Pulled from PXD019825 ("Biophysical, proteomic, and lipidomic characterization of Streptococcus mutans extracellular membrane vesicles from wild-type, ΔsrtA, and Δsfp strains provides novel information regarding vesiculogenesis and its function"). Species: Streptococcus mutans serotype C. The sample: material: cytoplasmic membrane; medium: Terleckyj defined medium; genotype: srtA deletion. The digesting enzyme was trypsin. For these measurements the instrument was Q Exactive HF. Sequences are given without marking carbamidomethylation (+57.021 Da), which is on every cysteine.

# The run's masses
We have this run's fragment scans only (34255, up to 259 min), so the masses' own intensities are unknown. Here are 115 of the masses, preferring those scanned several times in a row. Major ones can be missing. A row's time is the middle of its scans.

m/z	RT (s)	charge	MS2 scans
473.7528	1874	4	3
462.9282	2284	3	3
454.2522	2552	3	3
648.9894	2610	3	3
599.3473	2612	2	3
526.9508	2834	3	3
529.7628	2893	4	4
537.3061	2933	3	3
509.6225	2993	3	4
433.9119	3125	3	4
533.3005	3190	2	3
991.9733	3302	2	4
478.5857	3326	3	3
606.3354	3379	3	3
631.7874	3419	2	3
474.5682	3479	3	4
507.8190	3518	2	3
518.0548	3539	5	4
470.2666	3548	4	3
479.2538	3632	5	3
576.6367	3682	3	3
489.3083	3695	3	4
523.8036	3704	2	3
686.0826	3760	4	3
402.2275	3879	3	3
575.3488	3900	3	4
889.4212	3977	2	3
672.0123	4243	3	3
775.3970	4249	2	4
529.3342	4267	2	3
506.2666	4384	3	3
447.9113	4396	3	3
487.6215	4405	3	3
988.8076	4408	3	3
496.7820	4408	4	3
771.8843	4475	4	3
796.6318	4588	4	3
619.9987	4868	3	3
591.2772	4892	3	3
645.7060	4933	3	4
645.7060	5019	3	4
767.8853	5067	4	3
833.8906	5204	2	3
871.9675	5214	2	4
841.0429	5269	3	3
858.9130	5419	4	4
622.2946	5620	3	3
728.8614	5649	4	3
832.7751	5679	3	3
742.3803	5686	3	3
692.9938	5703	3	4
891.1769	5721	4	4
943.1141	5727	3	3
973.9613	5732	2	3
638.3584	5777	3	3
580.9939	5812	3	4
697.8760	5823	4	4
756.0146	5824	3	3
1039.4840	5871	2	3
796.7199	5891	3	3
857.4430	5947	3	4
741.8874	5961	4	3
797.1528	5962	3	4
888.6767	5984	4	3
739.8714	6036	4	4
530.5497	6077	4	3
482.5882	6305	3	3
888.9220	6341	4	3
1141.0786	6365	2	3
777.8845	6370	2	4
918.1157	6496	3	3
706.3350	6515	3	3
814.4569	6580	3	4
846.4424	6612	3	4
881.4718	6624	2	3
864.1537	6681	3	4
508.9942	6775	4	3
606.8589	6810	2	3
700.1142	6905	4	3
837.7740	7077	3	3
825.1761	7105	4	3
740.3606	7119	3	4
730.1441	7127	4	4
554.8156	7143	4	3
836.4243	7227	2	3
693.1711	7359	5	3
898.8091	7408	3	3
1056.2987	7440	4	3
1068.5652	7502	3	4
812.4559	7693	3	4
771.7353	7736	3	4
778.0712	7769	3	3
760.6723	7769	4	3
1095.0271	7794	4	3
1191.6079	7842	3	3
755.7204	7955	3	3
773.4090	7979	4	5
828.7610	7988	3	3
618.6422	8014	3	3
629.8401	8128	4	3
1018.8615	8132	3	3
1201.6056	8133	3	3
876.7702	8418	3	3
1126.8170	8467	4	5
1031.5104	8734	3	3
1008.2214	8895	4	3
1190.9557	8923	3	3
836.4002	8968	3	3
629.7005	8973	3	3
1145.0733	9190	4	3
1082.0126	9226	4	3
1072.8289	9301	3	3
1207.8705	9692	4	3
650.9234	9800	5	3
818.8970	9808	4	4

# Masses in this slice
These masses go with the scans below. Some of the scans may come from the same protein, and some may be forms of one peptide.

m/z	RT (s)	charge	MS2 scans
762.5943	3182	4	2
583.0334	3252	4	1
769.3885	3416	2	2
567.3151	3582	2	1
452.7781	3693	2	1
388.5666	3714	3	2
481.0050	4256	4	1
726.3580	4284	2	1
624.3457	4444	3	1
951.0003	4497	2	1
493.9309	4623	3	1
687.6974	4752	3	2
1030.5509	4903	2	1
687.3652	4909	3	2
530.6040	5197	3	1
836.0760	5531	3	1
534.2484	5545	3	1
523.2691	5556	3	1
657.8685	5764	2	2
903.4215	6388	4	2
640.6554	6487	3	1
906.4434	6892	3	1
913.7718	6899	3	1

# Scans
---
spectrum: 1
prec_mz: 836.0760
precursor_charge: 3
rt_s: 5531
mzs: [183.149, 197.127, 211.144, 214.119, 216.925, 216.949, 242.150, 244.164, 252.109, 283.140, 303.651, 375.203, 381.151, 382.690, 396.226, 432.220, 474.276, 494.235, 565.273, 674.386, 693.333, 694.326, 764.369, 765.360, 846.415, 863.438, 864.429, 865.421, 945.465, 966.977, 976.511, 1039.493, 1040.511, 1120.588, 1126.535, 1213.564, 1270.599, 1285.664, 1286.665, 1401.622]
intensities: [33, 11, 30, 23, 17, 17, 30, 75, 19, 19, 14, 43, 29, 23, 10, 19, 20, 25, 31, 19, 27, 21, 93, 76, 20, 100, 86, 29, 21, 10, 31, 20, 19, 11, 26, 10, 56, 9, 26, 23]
Ion assignments: -
Candidates: none found

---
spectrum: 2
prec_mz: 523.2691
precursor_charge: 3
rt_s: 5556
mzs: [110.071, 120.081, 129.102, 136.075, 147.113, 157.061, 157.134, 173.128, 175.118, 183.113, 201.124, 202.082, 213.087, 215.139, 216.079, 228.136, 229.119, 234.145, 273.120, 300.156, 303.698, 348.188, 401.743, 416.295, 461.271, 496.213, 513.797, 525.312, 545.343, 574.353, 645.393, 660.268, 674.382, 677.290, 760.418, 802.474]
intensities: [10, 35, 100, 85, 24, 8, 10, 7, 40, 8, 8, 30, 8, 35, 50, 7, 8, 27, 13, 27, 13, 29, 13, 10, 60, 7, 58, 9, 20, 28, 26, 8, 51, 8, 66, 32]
Ion assignments: -
Candidates: no reliable match

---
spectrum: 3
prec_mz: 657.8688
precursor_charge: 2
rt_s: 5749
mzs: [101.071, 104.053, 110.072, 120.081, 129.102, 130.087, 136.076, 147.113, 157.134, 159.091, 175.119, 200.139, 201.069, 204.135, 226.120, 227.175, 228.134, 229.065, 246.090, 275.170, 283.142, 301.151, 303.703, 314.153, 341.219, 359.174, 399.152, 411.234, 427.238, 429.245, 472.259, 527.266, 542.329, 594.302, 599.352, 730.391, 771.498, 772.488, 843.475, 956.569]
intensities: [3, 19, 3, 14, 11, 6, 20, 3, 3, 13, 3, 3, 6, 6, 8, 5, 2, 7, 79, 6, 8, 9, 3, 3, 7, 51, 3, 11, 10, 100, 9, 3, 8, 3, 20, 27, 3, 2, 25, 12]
Ion assignments: 147.113 y_1 | 204.135 y_2 | 275.170 y_3 | 429.245 y_5 | 542.329 y_6 | 599.352 y_7 | 730.391 y_8 | 843.475 y_9 | 246.090 b_2 | 359.174 b_3 | 472.259 b_4 | 129.102 y_1-H2O | 130.087 y_1-NH3 | 229.065 b_2-NH3 | 200.139 int. NL-CO | 226.120 int. PGA | 227.175 int. LL | 228.134 int. NL | 283.142 int. PGAG | 341.219 int. NLL | 104.053 immonium M
Candidates:
1. MNLLIMGLPGAGK, 99%
Protein: Adenylate kinase (adk, Q8DS33)

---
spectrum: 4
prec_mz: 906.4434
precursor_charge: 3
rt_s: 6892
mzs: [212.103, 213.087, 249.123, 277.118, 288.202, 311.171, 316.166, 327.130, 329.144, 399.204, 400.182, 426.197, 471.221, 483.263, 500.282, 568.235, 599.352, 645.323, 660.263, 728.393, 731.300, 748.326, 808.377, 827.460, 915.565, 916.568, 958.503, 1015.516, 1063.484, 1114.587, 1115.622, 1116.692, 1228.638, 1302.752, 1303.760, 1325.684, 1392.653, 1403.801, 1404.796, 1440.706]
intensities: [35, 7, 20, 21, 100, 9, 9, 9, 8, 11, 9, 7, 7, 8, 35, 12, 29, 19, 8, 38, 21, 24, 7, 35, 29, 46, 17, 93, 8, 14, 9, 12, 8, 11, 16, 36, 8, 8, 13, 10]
Ion assignments: 288.202 y_2 | 500.282 y_4 | 599.352 y_5 | 728.393 y_6 | 827.460 y_7 | 958.503 y_8 | 1015.516 y_9 | 1114.587 y_10 | 1228.638 y_11 | 1325.684 y_12 | 1440.706 y_13 | 329.144 b_4 | 400.182 b_5 | 471.221 b_6 | 748.326 b_8 | 1063.484 b_11 | 1392.653 b_14 | 483.263 y_4-NH3 | 568.235 b_7-NH3 | 731.300 b_8-NH3 | 212.103 int. PN | 213.087 int. DP | 311.171 int. PNV | 316.166 int. PFA | 327.130 int. DPN | 426.197 int. DPNV | 645.323 int. PFATID
Candidates:
1. AGAEAANYPFATIDPNVGMVEVPDIR, 99%
Protein: Ribosome-binding ATPase YchF (ychF, Q8DWN6)

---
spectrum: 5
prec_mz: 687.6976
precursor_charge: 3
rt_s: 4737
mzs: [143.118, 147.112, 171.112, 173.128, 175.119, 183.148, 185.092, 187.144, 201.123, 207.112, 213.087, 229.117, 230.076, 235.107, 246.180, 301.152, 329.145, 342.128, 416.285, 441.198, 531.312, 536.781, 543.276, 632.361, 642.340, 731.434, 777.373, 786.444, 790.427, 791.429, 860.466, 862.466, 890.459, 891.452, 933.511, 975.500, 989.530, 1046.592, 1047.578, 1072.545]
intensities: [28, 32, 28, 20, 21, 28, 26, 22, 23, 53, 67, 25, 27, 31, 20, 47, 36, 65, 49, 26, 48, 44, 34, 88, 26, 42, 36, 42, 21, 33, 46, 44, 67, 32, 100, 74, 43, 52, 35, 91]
Ion assignments: 147.112 y_1 | 246.180 y_2 | 416.285 y_4 | 531.312 y_5 | 632.361 y_6 | 731.434 y_7 | 860.466 y_8 | 975.500 y_9 | 1072.545 y_10 | 536.781 y_10++ | 235.107 b_2 | 777.373 b_7 | 890.459 b_8 | 989.530 b_9 | 791.429 y_15-NH3++ | 207.112 a_2 | 862.466 a_8 | 143.118 int. GI-CO | 171.112 int. GI | 173.128 int. VT-CO | 185.092 int. PD-CO | 201.123 int. VT | 213.087 int. PD | 229.117 int. ID | 301.152 int. DKG | 342.128 int. PDE | 441.198 int. VPDE
Candidates:
1. SFIDKGELVPDEVTN[Deamidated]GIVK, 99%
Protein: Adenylate kinase (adk, Q8DS33)

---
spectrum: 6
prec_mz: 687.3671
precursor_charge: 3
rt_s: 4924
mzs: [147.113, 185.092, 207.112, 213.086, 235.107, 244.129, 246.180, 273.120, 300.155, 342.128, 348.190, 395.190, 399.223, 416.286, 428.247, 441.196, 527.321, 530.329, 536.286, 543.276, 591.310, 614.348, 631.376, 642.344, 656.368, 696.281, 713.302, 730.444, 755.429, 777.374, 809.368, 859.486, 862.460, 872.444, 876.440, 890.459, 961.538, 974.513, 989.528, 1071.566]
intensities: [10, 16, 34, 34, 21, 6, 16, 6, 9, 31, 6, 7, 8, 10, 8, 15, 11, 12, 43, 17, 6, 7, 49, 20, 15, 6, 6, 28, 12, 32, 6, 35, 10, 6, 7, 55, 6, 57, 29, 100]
Against scan 5, this peptide measures about 0.99 Da lighter. The peaks in common include scan 5's b_2, b_7, b_8, b_9, y_1, y_2 and y_4. Moved by the same mass: scan 5's y_5 to 530.329, y_6 to 631.376, y_7 to 730.444, y_8 to 859.486, y_9 to 974.513.
Ion assignments: 147.113 y_1 | 246.180 y_2 | 416.286 y_4 | 530.329 y_5 | 631.376 y_6 | 730.444 y_7 | 859.486 y_8 | 974.513 y_9 | 1071.566 y_10 | 536.286 y_10++ | 235.107 b_2 | 348.190 b_3 | 591.310 b_5 | 777.374 b_7 | 890.459 b_8 | 989.528 b_9 | 614.348 y_6-NH3 | 872.444 b_8-H2O | 207.112 a_2 | 862.460 a_8 | 961.538 a_9 | 185.092 int. PD-CO | 213.086 int. PD | 244.129 int. DK | 273.120 int. TNG | 300.155 int. GEL | 342.128 int. PDE | 399.223 int. GELV | 428.247 int. KGEL | 441.196 int. VPDE
Candidates:
1. SFIDKGELVPDEVTNGIVK, 99%
Protein: Adenylate kinase (adk, Q8DS33)

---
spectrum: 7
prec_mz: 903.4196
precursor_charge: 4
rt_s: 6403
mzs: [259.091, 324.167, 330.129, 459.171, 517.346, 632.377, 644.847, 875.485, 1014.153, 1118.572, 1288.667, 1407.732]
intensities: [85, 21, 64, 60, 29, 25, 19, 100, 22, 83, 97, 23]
Ion assignments: 517.346 y_4 | 632.377 y_5 | 875.485 y_8 | 1118.572 y_10 | 1288.667 y_12 | 644.847 y_12++ | 330.129 b_3 | 459.171 b_4 | 259.091 int. EE
Candidates:
1. AEEEISELDDEDRAEFLEAMGLNESGVDKLTR, 60%
Protein: Ribosome-binding ATPase YchF (ychF, Q8DWN6), if the peptide is right

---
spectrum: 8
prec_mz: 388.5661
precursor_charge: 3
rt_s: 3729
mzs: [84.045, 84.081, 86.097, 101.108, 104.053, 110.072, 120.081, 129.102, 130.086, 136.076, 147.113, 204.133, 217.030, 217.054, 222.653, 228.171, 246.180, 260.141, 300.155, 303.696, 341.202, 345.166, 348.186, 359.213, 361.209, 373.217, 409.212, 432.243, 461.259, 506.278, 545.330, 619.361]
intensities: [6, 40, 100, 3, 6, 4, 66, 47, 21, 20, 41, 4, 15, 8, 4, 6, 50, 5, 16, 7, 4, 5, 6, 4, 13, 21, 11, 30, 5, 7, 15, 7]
Ion assignments: 147.113 y_1 | 246.180 y_2 | 361.209 y_3 | 432.243 y_4 | 545.330 y_5 | 260.141 b_2 | 359.213 b_3 | 619.361 b_5 | 129.102 y_1-H2O | 130.086 y_1-NH3 | 228.171 y_2-H2O | 341.202 b_3-H2O | 300.155 int. LAD | 84.081 immonium K-NH3 | 86.097 immonium L/I | 101.108 immonium K | 104.053 immonium M | 120.081 immonium F
Candidates:
1. MKVIFLADVK, 99%
Protein: Large ribosomal subunit protein bL9 (rplI, A0AAX1K1Y9)

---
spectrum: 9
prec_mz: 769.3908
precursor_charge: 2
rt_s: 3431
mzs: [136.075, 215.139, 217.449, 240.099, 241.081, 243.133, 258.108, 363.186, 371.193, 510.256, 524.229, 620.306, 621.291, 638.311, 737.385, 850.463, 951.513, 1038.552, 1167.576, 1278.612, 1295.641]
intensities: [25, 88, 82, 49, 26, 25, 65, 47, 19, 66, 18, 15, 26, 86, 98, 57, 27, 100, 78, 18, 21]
Ion assignments: 363.186 y_3 | 510.256 y_4 | 638.311 y_5 | 737.385 y_6 | 850.463 y_7 | 951.513 y_8 | 1038.552 y_9 | 1167.576 y_10 | 1295.641 y_11 | 243.133 b_2 | 371.193 b_3 | 620.306 y_5-H2O | 621.291 y_5-NH3 | 1278.612 y_11-NH3 | 215.139 a_2 | 240.099 int. EQ-H2O | 258.108 int. EQ
Candidates:
1. LEQESTLVQFSEK, 99%
Protein: Large ribosomal subunit protein bL9 (rplI, A0AAX1K1Y9)

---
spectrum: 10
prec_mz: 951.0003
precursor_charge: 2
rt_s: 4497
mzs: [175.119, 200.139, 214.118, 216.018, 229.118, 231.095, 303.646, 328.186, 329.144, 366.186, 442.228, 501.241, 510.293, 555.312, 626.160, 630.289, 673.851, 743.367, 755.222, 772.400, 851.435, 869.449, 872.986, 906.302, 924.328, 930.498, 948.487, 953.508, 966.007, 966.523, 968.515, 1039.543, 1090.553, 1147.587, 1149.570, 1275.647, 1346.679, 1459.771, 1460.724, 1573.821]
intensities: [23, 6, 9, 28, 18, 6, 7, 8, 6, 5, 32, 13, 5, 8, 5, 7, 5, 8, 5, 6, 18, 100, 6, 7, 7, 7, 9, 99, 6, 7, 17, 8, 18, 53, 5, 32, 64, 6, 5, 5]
Ion assignments: 175.119 y_1 | 501.241 y_3 | 630.289 y_4 | 743.367 y_5 | 953.508 y_7 | 1147.587 y_9 | 1275.647 y_10 | 1346.679 y_11 | 673.851 y_11++ | 1459.771 y_12 | 1573.821 y_13 | 229.118 b_2 | 328.186 b_3 | 442.228 b_4 | 555.312 b_5 | 948.487 b_9 | 214.118 int. VN | 329.144 int. DVN
Candidates:
1. LDVNIAQGHPIIEYYR, 99%
Protein: Adenylate kinase (adk, Q8DS33)

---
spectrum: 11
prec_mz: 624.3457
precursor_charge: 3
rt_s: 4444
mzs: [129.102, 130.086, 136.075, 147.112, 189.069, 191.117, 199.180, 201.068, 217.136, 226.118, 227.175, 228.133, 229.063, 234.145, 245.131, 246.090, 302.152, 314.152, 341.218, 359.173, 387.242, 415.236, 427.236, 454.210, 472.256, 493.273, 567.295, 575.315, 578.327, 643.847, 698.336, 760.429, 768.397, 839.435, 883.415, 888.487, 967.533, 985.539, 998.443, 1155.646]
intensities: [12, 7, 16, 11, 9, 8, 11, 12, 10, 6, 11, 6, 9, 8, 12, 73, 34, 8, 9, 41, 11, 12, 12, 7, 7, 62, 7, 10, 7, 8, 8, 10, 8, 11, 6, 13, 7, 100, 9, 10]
Relative to scan 3, the neutral mass is about 556.29 Da heavier. Shared peaks include scan 3's b_2, b_3, b_4 and y_1. Moved by the same mass: that scan's y_2 to 760.429 (y_8 here), y_5 to 985.539 (y_11 here), y_7 to 1155.646 (y_13 here).
Ion assignments: 147.112 y_1 | 575.315 y_6 | 760.429 y_8 | 888.487 y_10 | 985.539 y_11 | 493.273 y_11++ | 1155.646 y_13 | 578.327 y_13++ | 643.847 y_14++ | 246.090 b_2 | 359.173 b_3 | 472.256 b_4 | 129.102 y_1-H2O | 130.086 y_1-NH3 | 967.533 y_11-H2O | 229.063 b_2-NH3 | 189.069 int. MG | 199.180 int. LL-CO | 217.136 int. IM-CO | 226.118 int. PGA | 227.175 int. LL | 228.133 int. NL | 245.131 int. IM | 302.152 int. IMG | 341.218 int. NLL | 415.236 int. LIMG
Candidates:
1. MNLLIMGLPGAGKGTQAAK, 99%
Protein: Adenylate kinase (adk, Q8DS33)
Another precursor seems to contribute: EKVDGAYLDGQMLCFK, charge 3, m/z 625.30; its peaks: 454.210 y_3 | 567.295 y_4 | 698.336 y_5 | 883.415 y_7 | 998.443 y_8

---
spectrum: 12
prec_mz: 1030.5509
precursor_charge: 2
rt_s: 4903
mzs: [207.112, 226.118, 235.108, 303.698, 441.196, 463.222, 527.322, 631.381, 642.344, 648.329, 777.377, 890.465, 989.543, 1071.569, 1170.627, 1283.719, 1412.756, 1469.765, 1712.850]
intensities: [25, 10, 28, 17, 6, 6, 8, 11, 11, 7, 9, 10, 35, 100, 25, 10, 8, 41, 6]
Same neutral mass as scan 6, at another charge and at about the same time. Recurring here: that scan's b_2, b_7, b_8, b_9, y_6 and y_10.
Ion assignments: 631.381 y_6 | 1071.569 y_10 | 1170.627 y_11 | 1283.719 y_12 | 1412.756 y_13 | 1469.765 y_14 | 235.108 b_2 | 463.222 b_4 | 648.329 b_6 | 777.377 b_7 | 890.465 b_8 | 989.543 b_9 | 207.112 a_2 | 441.196 int. VPDE
Candidates:
1. SFIDKGELVPDEVTNGIVK, 90%
Protein: Adenylate kinase (adk, Q8DS33)

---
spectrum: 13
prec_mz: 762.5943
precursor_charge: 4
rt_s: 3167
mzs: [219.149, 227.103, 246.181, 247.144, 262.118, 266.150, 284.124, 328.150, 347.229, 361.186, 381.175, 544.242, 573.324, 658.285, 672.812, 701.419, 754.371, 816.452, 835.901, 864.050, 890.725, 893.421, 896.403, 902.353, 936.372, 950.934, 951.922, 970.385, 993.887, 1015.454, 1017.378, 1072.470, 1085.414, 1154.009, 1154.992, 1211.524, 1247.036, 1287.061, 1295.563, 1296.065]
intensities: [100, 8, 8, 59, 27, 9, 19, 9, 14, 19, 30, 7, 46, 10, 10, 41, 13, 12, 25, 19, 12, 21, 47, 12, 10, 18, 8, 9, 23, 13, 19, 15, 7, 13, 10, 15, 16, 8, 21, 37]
Ion assignments: 246.181 y_2 | 347.229 y_3 | 573.324 y_5 | 701.419 y_6 | 816.452 y_7 | 754.371 y_12++ | 835.901 y_13++ | 893.421 y_14++ | 950.934 y_15++ | 1015.454 y_16++ | 1072.470 y_17++ | 1154.009 y_18++ | 1211.524 y_19++ | 1247.036 y_20++ | 1295.563 y_21++ | 864.050 y_21+++ | 896.403 y_22+++ | 247.144 b_2 | 361.186 b_3 | 1287.061 y_21-NH3++ | 219.149 a_2 | 227.103 int. PE | 262.118 int. FN | 266.150 int. PPA | 284.124 int. PAD | 328.150 int. PET | 381.175 int. PPAD | 544.242 int. PPADY | 658.285 int. PPADYN | 1296.065 y_21++ isotope
Candidates:
1. VFNPPADYNEDDYYQREDDKPETVK, 99%
Protein: Adenylate kinase (adk, Q8DS33)

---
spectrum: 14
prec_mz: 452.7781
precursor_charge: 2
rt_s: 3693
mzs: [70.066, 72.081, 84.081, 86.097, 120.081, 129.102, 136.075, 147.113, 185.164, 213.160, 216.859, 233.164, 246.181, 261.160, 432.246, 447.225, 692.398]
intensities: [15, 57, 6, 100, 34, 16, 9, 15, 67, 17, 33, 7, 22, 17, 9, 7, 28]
Relative to scan 8, this peptide measures about 259.13 Da lighter. The peaks in common include scan 8's y_1, y_2 and y_4.
Ion assignments: 147.113 y_1 | 246.181 y_2 | 432.246 y_4 | 692.398 y_6 | 213.160 b_2 | 129.102 y_1-H2O | 185.164 a_2 | 233.164 int. IF-CO | 261.160 int. IF | 447.225 int. FLAD | 72.081 immonium V | 84.081 immonium K-NH3 | 86.097 immonium L/I | 120.081 immonium F
Candidates:
1. VIFLADVK, 99%
Protein: Large ribosomal subunit protein bL9 (rplI, A0AAX1K1Y9)

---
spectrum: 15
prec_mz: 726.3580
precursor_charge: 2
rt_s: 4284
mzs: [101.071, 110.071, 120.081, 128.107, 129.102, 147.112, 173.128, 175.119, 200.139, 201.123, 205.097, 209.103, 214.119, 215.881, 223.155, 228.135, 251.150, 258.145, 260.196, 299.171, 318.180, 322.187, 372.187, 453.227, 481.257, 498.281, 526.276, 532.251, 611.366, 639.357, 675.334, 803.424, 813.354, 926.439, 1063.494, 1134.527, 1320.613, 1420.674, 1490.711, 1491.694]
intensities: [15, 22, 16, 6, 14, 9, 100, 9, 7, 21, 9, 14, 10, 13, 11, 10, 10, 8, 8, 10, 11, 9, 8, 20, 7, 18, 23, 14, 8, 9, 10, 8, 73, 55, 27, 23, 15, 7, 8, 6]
Ion assignments: 175.119 y_1 | 322.187 y_2 | 453.227 y_3 | 813.354 y_7 | 926.439 y_8 | 1063.494 y_9 | 532.251 y_9++ | 1134.527 y_10 | 205.097 b_2 | 318.180 b_3 | 526.276 b_5 | 639.357 b_6 | 498.281 a_5 | 611.366 a_6 | 173.128 int. IS-CO | 201.123 int. IS | 209.103 int. AH | 223.155 int. HI-CO | 251.150 int. HI | 110.071 immonium H | 120.081 immonium F
Candidates:
1. FGLAHISTGDMFR, 99%
Protein: Adenylate kinase (adk, Q8DS33)

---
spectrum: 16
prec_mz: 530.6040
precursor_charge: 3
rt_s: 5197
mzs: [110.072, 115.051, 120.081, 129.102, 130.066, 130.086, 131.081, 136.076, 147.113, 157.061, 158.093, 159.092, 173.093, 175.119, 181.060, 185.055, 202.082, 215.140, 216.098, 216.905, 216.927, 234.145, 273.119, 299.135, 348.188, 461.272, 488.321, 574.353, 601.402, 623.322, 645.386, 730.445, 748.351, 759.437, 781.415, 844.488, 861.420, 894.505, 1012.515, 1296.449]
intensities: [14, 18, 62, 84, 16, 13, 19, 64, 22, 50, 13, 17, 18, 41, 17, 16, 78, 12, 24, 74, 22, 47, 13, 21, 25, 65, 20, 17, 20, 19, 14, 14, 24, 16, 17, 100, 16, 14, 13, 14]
Ion assignments: -
Candidates: no confident match

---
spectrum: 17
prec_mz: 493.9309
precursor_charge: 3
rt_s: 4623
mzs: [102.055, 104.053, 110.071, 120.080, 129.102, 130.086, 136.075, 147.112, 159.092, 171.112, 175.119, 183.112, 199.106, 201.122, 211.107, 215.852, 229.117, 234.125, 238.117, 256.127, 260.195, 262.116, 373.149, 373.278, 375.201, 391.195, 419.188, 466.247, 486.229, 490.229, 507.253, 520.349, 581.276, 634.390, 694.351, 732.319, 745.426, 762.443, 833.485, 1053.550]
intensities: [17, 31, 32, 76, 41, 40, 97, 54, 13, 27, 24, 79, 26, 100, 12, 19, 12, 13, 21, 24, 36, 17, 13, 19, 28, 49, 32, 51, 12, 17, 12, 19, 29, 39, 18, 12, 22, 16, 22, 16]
Ion assignments: 147.112 y_1 | 260.195 y_2 | 373.278 y_3 | 520.349 y_4 | 634.390 y_5 | 762.443 y_6 | 833.485 y_7 | 229.117 b_2 | 129.102 y_1-H2O | 130.086 y_1-NH3 | 745.426 y_6-NH3 | 211.107 b_2-H2O | 102.055 a_1 | 201.122 a_2 | 171.112 int. PT-CO | 199.106 int. PT | 234.125 int. NF-CO | 238.117 int. PTG-H2O | 256.127 int. PTG | 262.116 int. NF | 375.201 int. NFL | 419.188 int. PTGY | 490.229 int. PTGYA | 120.080 immonium F | 136.075 immonium Y
Candidates:
1. EVPTGYAQNFLIK, 99%
Protein: Large ribosomal subunit protein bL9 (rplI, A0AAX1K1Y9)

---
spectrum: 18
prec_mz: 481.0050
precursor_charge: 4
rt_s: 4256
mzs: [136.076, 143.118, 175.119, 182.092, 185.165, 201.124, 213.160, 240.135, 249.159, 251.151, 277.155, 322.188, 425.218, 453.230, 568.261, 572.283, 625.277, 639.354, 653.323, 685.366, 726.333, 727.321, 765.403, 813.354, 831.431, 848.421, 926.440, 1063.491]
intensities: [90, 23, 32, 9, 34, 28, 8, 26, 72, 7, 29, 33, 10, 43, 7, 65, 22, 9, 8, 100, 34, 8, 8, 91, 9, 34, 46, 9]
Relative to scan 15, the neutral mass is about 469.29 Da heavier. Shared peaks include that scan's y_1, y_2, y_3, y_7, y_8 and y_9.
Ion assignments: 175.119 y_1 | 322.188 y_2 | 453.230 y_3 | 568.261 y_4 | 625.277 y_5 | 726.333 y_6 | 813.354 y_7 | 926.440 y_8 | 1063.491 y_9 | 213.160 b_2 | 185.165 a_2 | 201.124 int. IS | 251.151 int. HI
Candidates:
1. IVEKFGLAHISTGDMFR, 99%
Protein: Adenylate kinase (adk, Q8DS33)

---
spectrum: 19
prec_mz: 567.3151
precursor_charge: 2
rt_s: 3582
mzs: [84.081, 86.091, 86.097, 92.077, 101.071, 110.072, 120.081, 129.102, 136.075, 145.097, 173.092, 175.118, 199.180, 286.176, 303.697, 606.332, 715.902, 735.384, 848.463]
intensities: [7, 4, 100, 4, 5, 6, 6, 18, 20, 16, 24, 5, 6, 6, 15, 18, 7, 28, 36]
Ion assignments: 175.118 y_1 | 606.332 y_5 | 735.384 y_6 | 848.463 y_7 | 173.092 b_2 | 286.176 b_3 | 145.097 a_2 | 86.097 immonium L/I | 101.071 immonium Q | 120.081 immonium F
Candidates:
1. TAIIEGFVQR, 90%
Protein: Chaperone protein ClpB (clpB, Q8DTC7)

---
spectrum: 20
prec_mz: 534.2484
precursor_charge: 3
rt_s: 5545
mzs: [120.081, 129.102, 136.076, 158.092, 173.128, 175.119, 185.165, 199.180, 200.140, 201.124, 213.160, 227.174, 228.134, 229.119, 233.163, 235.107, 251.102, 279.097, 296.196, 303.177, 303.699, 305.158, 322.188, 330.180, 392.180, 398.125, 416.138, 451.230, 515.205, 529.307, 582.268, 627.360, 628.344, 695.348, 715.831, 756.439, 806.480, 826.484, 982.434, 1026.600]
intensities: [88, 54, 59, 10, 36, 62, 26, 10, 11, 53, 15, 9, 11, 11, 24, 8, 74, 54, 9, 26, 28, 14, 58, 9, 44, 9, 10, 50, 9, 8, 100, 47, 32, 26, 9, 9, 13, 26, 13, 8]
Ion assignments: 175.119 y_1 | 322.188 y_2 | 451.230 y_3 | 582.268 y_4 | 695.348 y_5 | 982.434 y_8 | 279.097 b_2 | 392.180 b_3 | 158.092 y_1-NH3 | 305.158 y_2-NH3 | 251.102 a_2 | 185.165 int. IV-CO | 200.140 int. VQ-CO | 201.124 int. DI-CO | 213.160 int. IV | 228.134 int. VQ | 229.119 int. DI | 416.138 int. QDGD | 120.081 immonium F | 136.076 immonium Y
Candidates:
1. DYIVQDGDIMEFR, 99%
Protein: Ribosome-binding ATPase YchF (ychF, Q8DWN6)

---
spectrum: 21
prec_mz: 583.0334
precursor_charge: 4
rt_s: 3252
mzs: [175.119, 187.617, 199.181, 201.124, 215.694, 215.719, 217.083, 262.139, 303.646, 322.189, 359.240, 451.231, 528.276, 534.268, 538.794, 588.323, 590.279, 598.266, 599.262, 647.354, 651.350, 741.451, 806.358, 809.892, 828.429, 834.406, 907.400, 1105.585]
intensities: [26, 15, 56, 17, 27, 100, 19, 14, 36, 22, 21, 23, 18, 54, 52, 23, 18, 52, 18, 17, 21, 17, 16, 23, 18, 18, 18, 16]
Relative to scan 20, the neutral mass is about 728.38 Da heavier. Shared peaks include scan 20's y_1, y_2 and y_3.
Ion assignments: 175.119 y_1 | 322.189 y_2 | 451.231 y_3 | 598.266 y_4 | 528.276 b_4 | 828.429 b_7 | 809.892 b_14++ | 534.268 y_4-CH4SO | 647.354 y_5-CH4SO
Candidates:
1. LREEGKDYIVQDGDIM[Oxidation]EFR, 90%
Protein: Ribosome-binding ATPase YchF (ychF, Q8DWN6)
Another precursor seems to contribute: TDLKVAIVTDTGGVDDK, charge 3, m/z 582.98; its peaks: 217.083 b_2 | 262.139 y_2 | 590.279 y_6 | 741.451 b_7 | 806.358 y_8 | 907.400 y_9

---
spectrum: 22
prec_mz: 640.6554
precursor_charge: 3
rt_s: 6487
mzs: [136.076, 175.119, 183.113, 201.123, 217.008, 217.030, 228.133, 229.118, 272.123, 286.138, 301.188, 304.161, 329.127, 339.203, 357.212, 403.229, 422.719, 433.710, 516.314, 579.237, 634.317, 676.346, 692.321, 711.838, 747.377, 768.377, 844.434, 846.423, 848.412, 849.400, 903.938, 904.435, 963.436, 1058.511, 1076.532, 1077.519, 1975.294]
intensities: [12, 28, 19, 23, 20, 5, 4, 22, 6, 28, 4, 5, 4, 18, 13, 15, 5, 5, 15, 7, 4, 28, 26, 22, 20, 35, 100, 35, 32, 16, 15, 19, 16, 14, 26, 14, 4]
Ion assignments: 175.119 y_1 | 304.161 y_2 | 403.229 y_3 | 516.314 y_4 | 676.346 y_5 | 747.377 y_6 | 844.434 y_7 | 422.719 y_7++ | 711.838 y_12++ | 768.377 y_13++ | 846.423 y_15++ | 903.938 y_16++ | 229.118 b_2 | 286.138 b_3 | 1076.532 b_10 | 201.123 a_2 | 228.133 int. IN | 272.123 int. DGV | 329.127 int. PAC | 904.435 y_16++ isotope
Candidates:
1. LDGVINIDVDPACLVER with a sodium ion in place of a proton (+21.982 Da); the site is not settled, 90%
Protein: Adenylate kinase (adk, Q8DS33)

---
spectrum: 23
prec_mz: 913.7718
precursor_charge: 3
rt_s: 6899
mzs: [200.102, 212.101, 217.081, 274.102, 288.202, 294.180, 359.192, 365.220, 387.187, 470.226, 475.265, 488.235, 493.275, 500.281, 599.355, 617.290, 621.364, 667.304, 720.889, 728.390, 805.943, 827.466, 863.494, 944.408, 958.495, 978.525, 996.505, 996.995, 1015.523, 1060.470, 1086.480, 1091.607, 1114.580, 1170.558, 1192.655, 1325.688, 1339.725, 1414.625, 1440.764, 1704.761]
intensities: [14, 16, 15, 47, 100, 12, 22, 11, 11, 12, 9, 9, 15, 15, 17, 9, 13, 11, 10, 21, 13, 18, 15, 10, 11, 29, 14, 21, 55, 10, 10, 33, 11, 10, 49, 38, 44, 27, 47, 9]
Ion assignments: 288.202 y_2 | 500.281 y_4 | 599.355 y_5 | 728.390 y_6 | 827.466 y_7 | 958.495 y_8 | 1015.523 y_9 | 1114.580 y_10 | 1325.688 y_12 | 996.505 y_18++ | 1170.558 y_21++ | 200.102 b_3 | 1414.625 b_14 | 212.101 int. PN | 667.304 int. PFATID[Cation:Na]
Candidates:
1. AGAEAANYPFATIDPNVGMVEVPDIR and a sodium ion in place of a proton (+21.982 Da), position not fixed by the fragments, 40%
Protein: Ribosome-binding ATPase YchF (ychF, Q8DWN6), if the peptide is right

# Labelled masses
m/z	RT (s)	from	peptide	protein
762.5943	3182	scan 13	VFNPPADYNEDDYYQREDDKPETVK	adk
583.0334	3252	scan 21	LREEGKDYIVQDGDIM[Oxidation]EFR	ychF
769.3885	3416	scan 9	LEQESTLVQFSEK	rplI
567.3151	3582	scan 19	TAIIEGFVQR	clpB
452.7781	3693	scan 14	VIFLADVK	rplI
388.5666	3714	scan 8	MKVIFLADVK	rplI
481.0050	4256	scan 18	IVEKFGLAHISTGDMFR	adk
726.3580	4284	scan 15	FGLAHISTGDMFR	adk
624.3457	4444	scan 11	MNLLIMGLPGAGKGTQAAK	adk
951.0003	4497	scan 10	LDVNIAQGHPIIEYYR	adk
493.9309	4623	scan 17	EVPTGYAQNFLIK	rplI
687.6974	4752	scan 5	SFIDKGELVPDEVTN[Deamidated]GIVK	adk
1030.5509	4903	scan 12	SFIDKGELVPDEVTNGIVK	adk
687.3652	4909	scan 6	SFIDKGELVPDEVTNGIVK	adk
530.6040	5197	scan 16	not assigned	-
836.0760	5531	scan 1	not assigned	-
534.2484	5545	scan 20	DYIVQDGDIMEFR	ychF
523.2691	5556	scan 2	not assigned	-
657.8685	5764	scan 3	MNLLIMGLPGAGK	adk
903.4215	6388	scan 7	AEEEISELDDEDRAEFLEAMGLNESGVDKLTR (uncertain)	ychF, if the peptide is right
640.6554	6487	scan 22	LDGVINIDVDPACLVER with a sodium ion in place of a proton (+21.982 Da) (unlocalised)	adk
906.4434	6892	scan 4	AGAEAANYPFATIDPNVGMVEVPDIR	ychF
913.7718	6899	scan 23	AGAEAANYPFATIDPNVGMVEVPDIR + a sodium ion in place of a proton (+21.982 Da) (site open) (only a guess)	ychF, if the peptide is right

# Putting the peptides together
- Scans 3, 5, 6, 10, 11, 12, 13, 15, 18 and 22: 8 peptides of Adenylate kinase (adk, Q8DS33). These scans cover residues 1-36, 51-69, 108-124, 141-165 and 168-183 of its 212 residues.
- Scans 4, 20 and 21: 3 peptides of Ribosome-binding ATPase YchF (ychF, Q8DWN6). These scans cover residues 25-50 and 350-368 of its 371 residues. Scans 7 and 23 may belong here too.
- Scans 8, 9, 14 and 17: 4 peptides of Large ribosomal subunit protein bL9 (rplI, A0AAX1K1Y9). These scans cover residues 1-10, 20-32 and 72-84 of its 150 residues.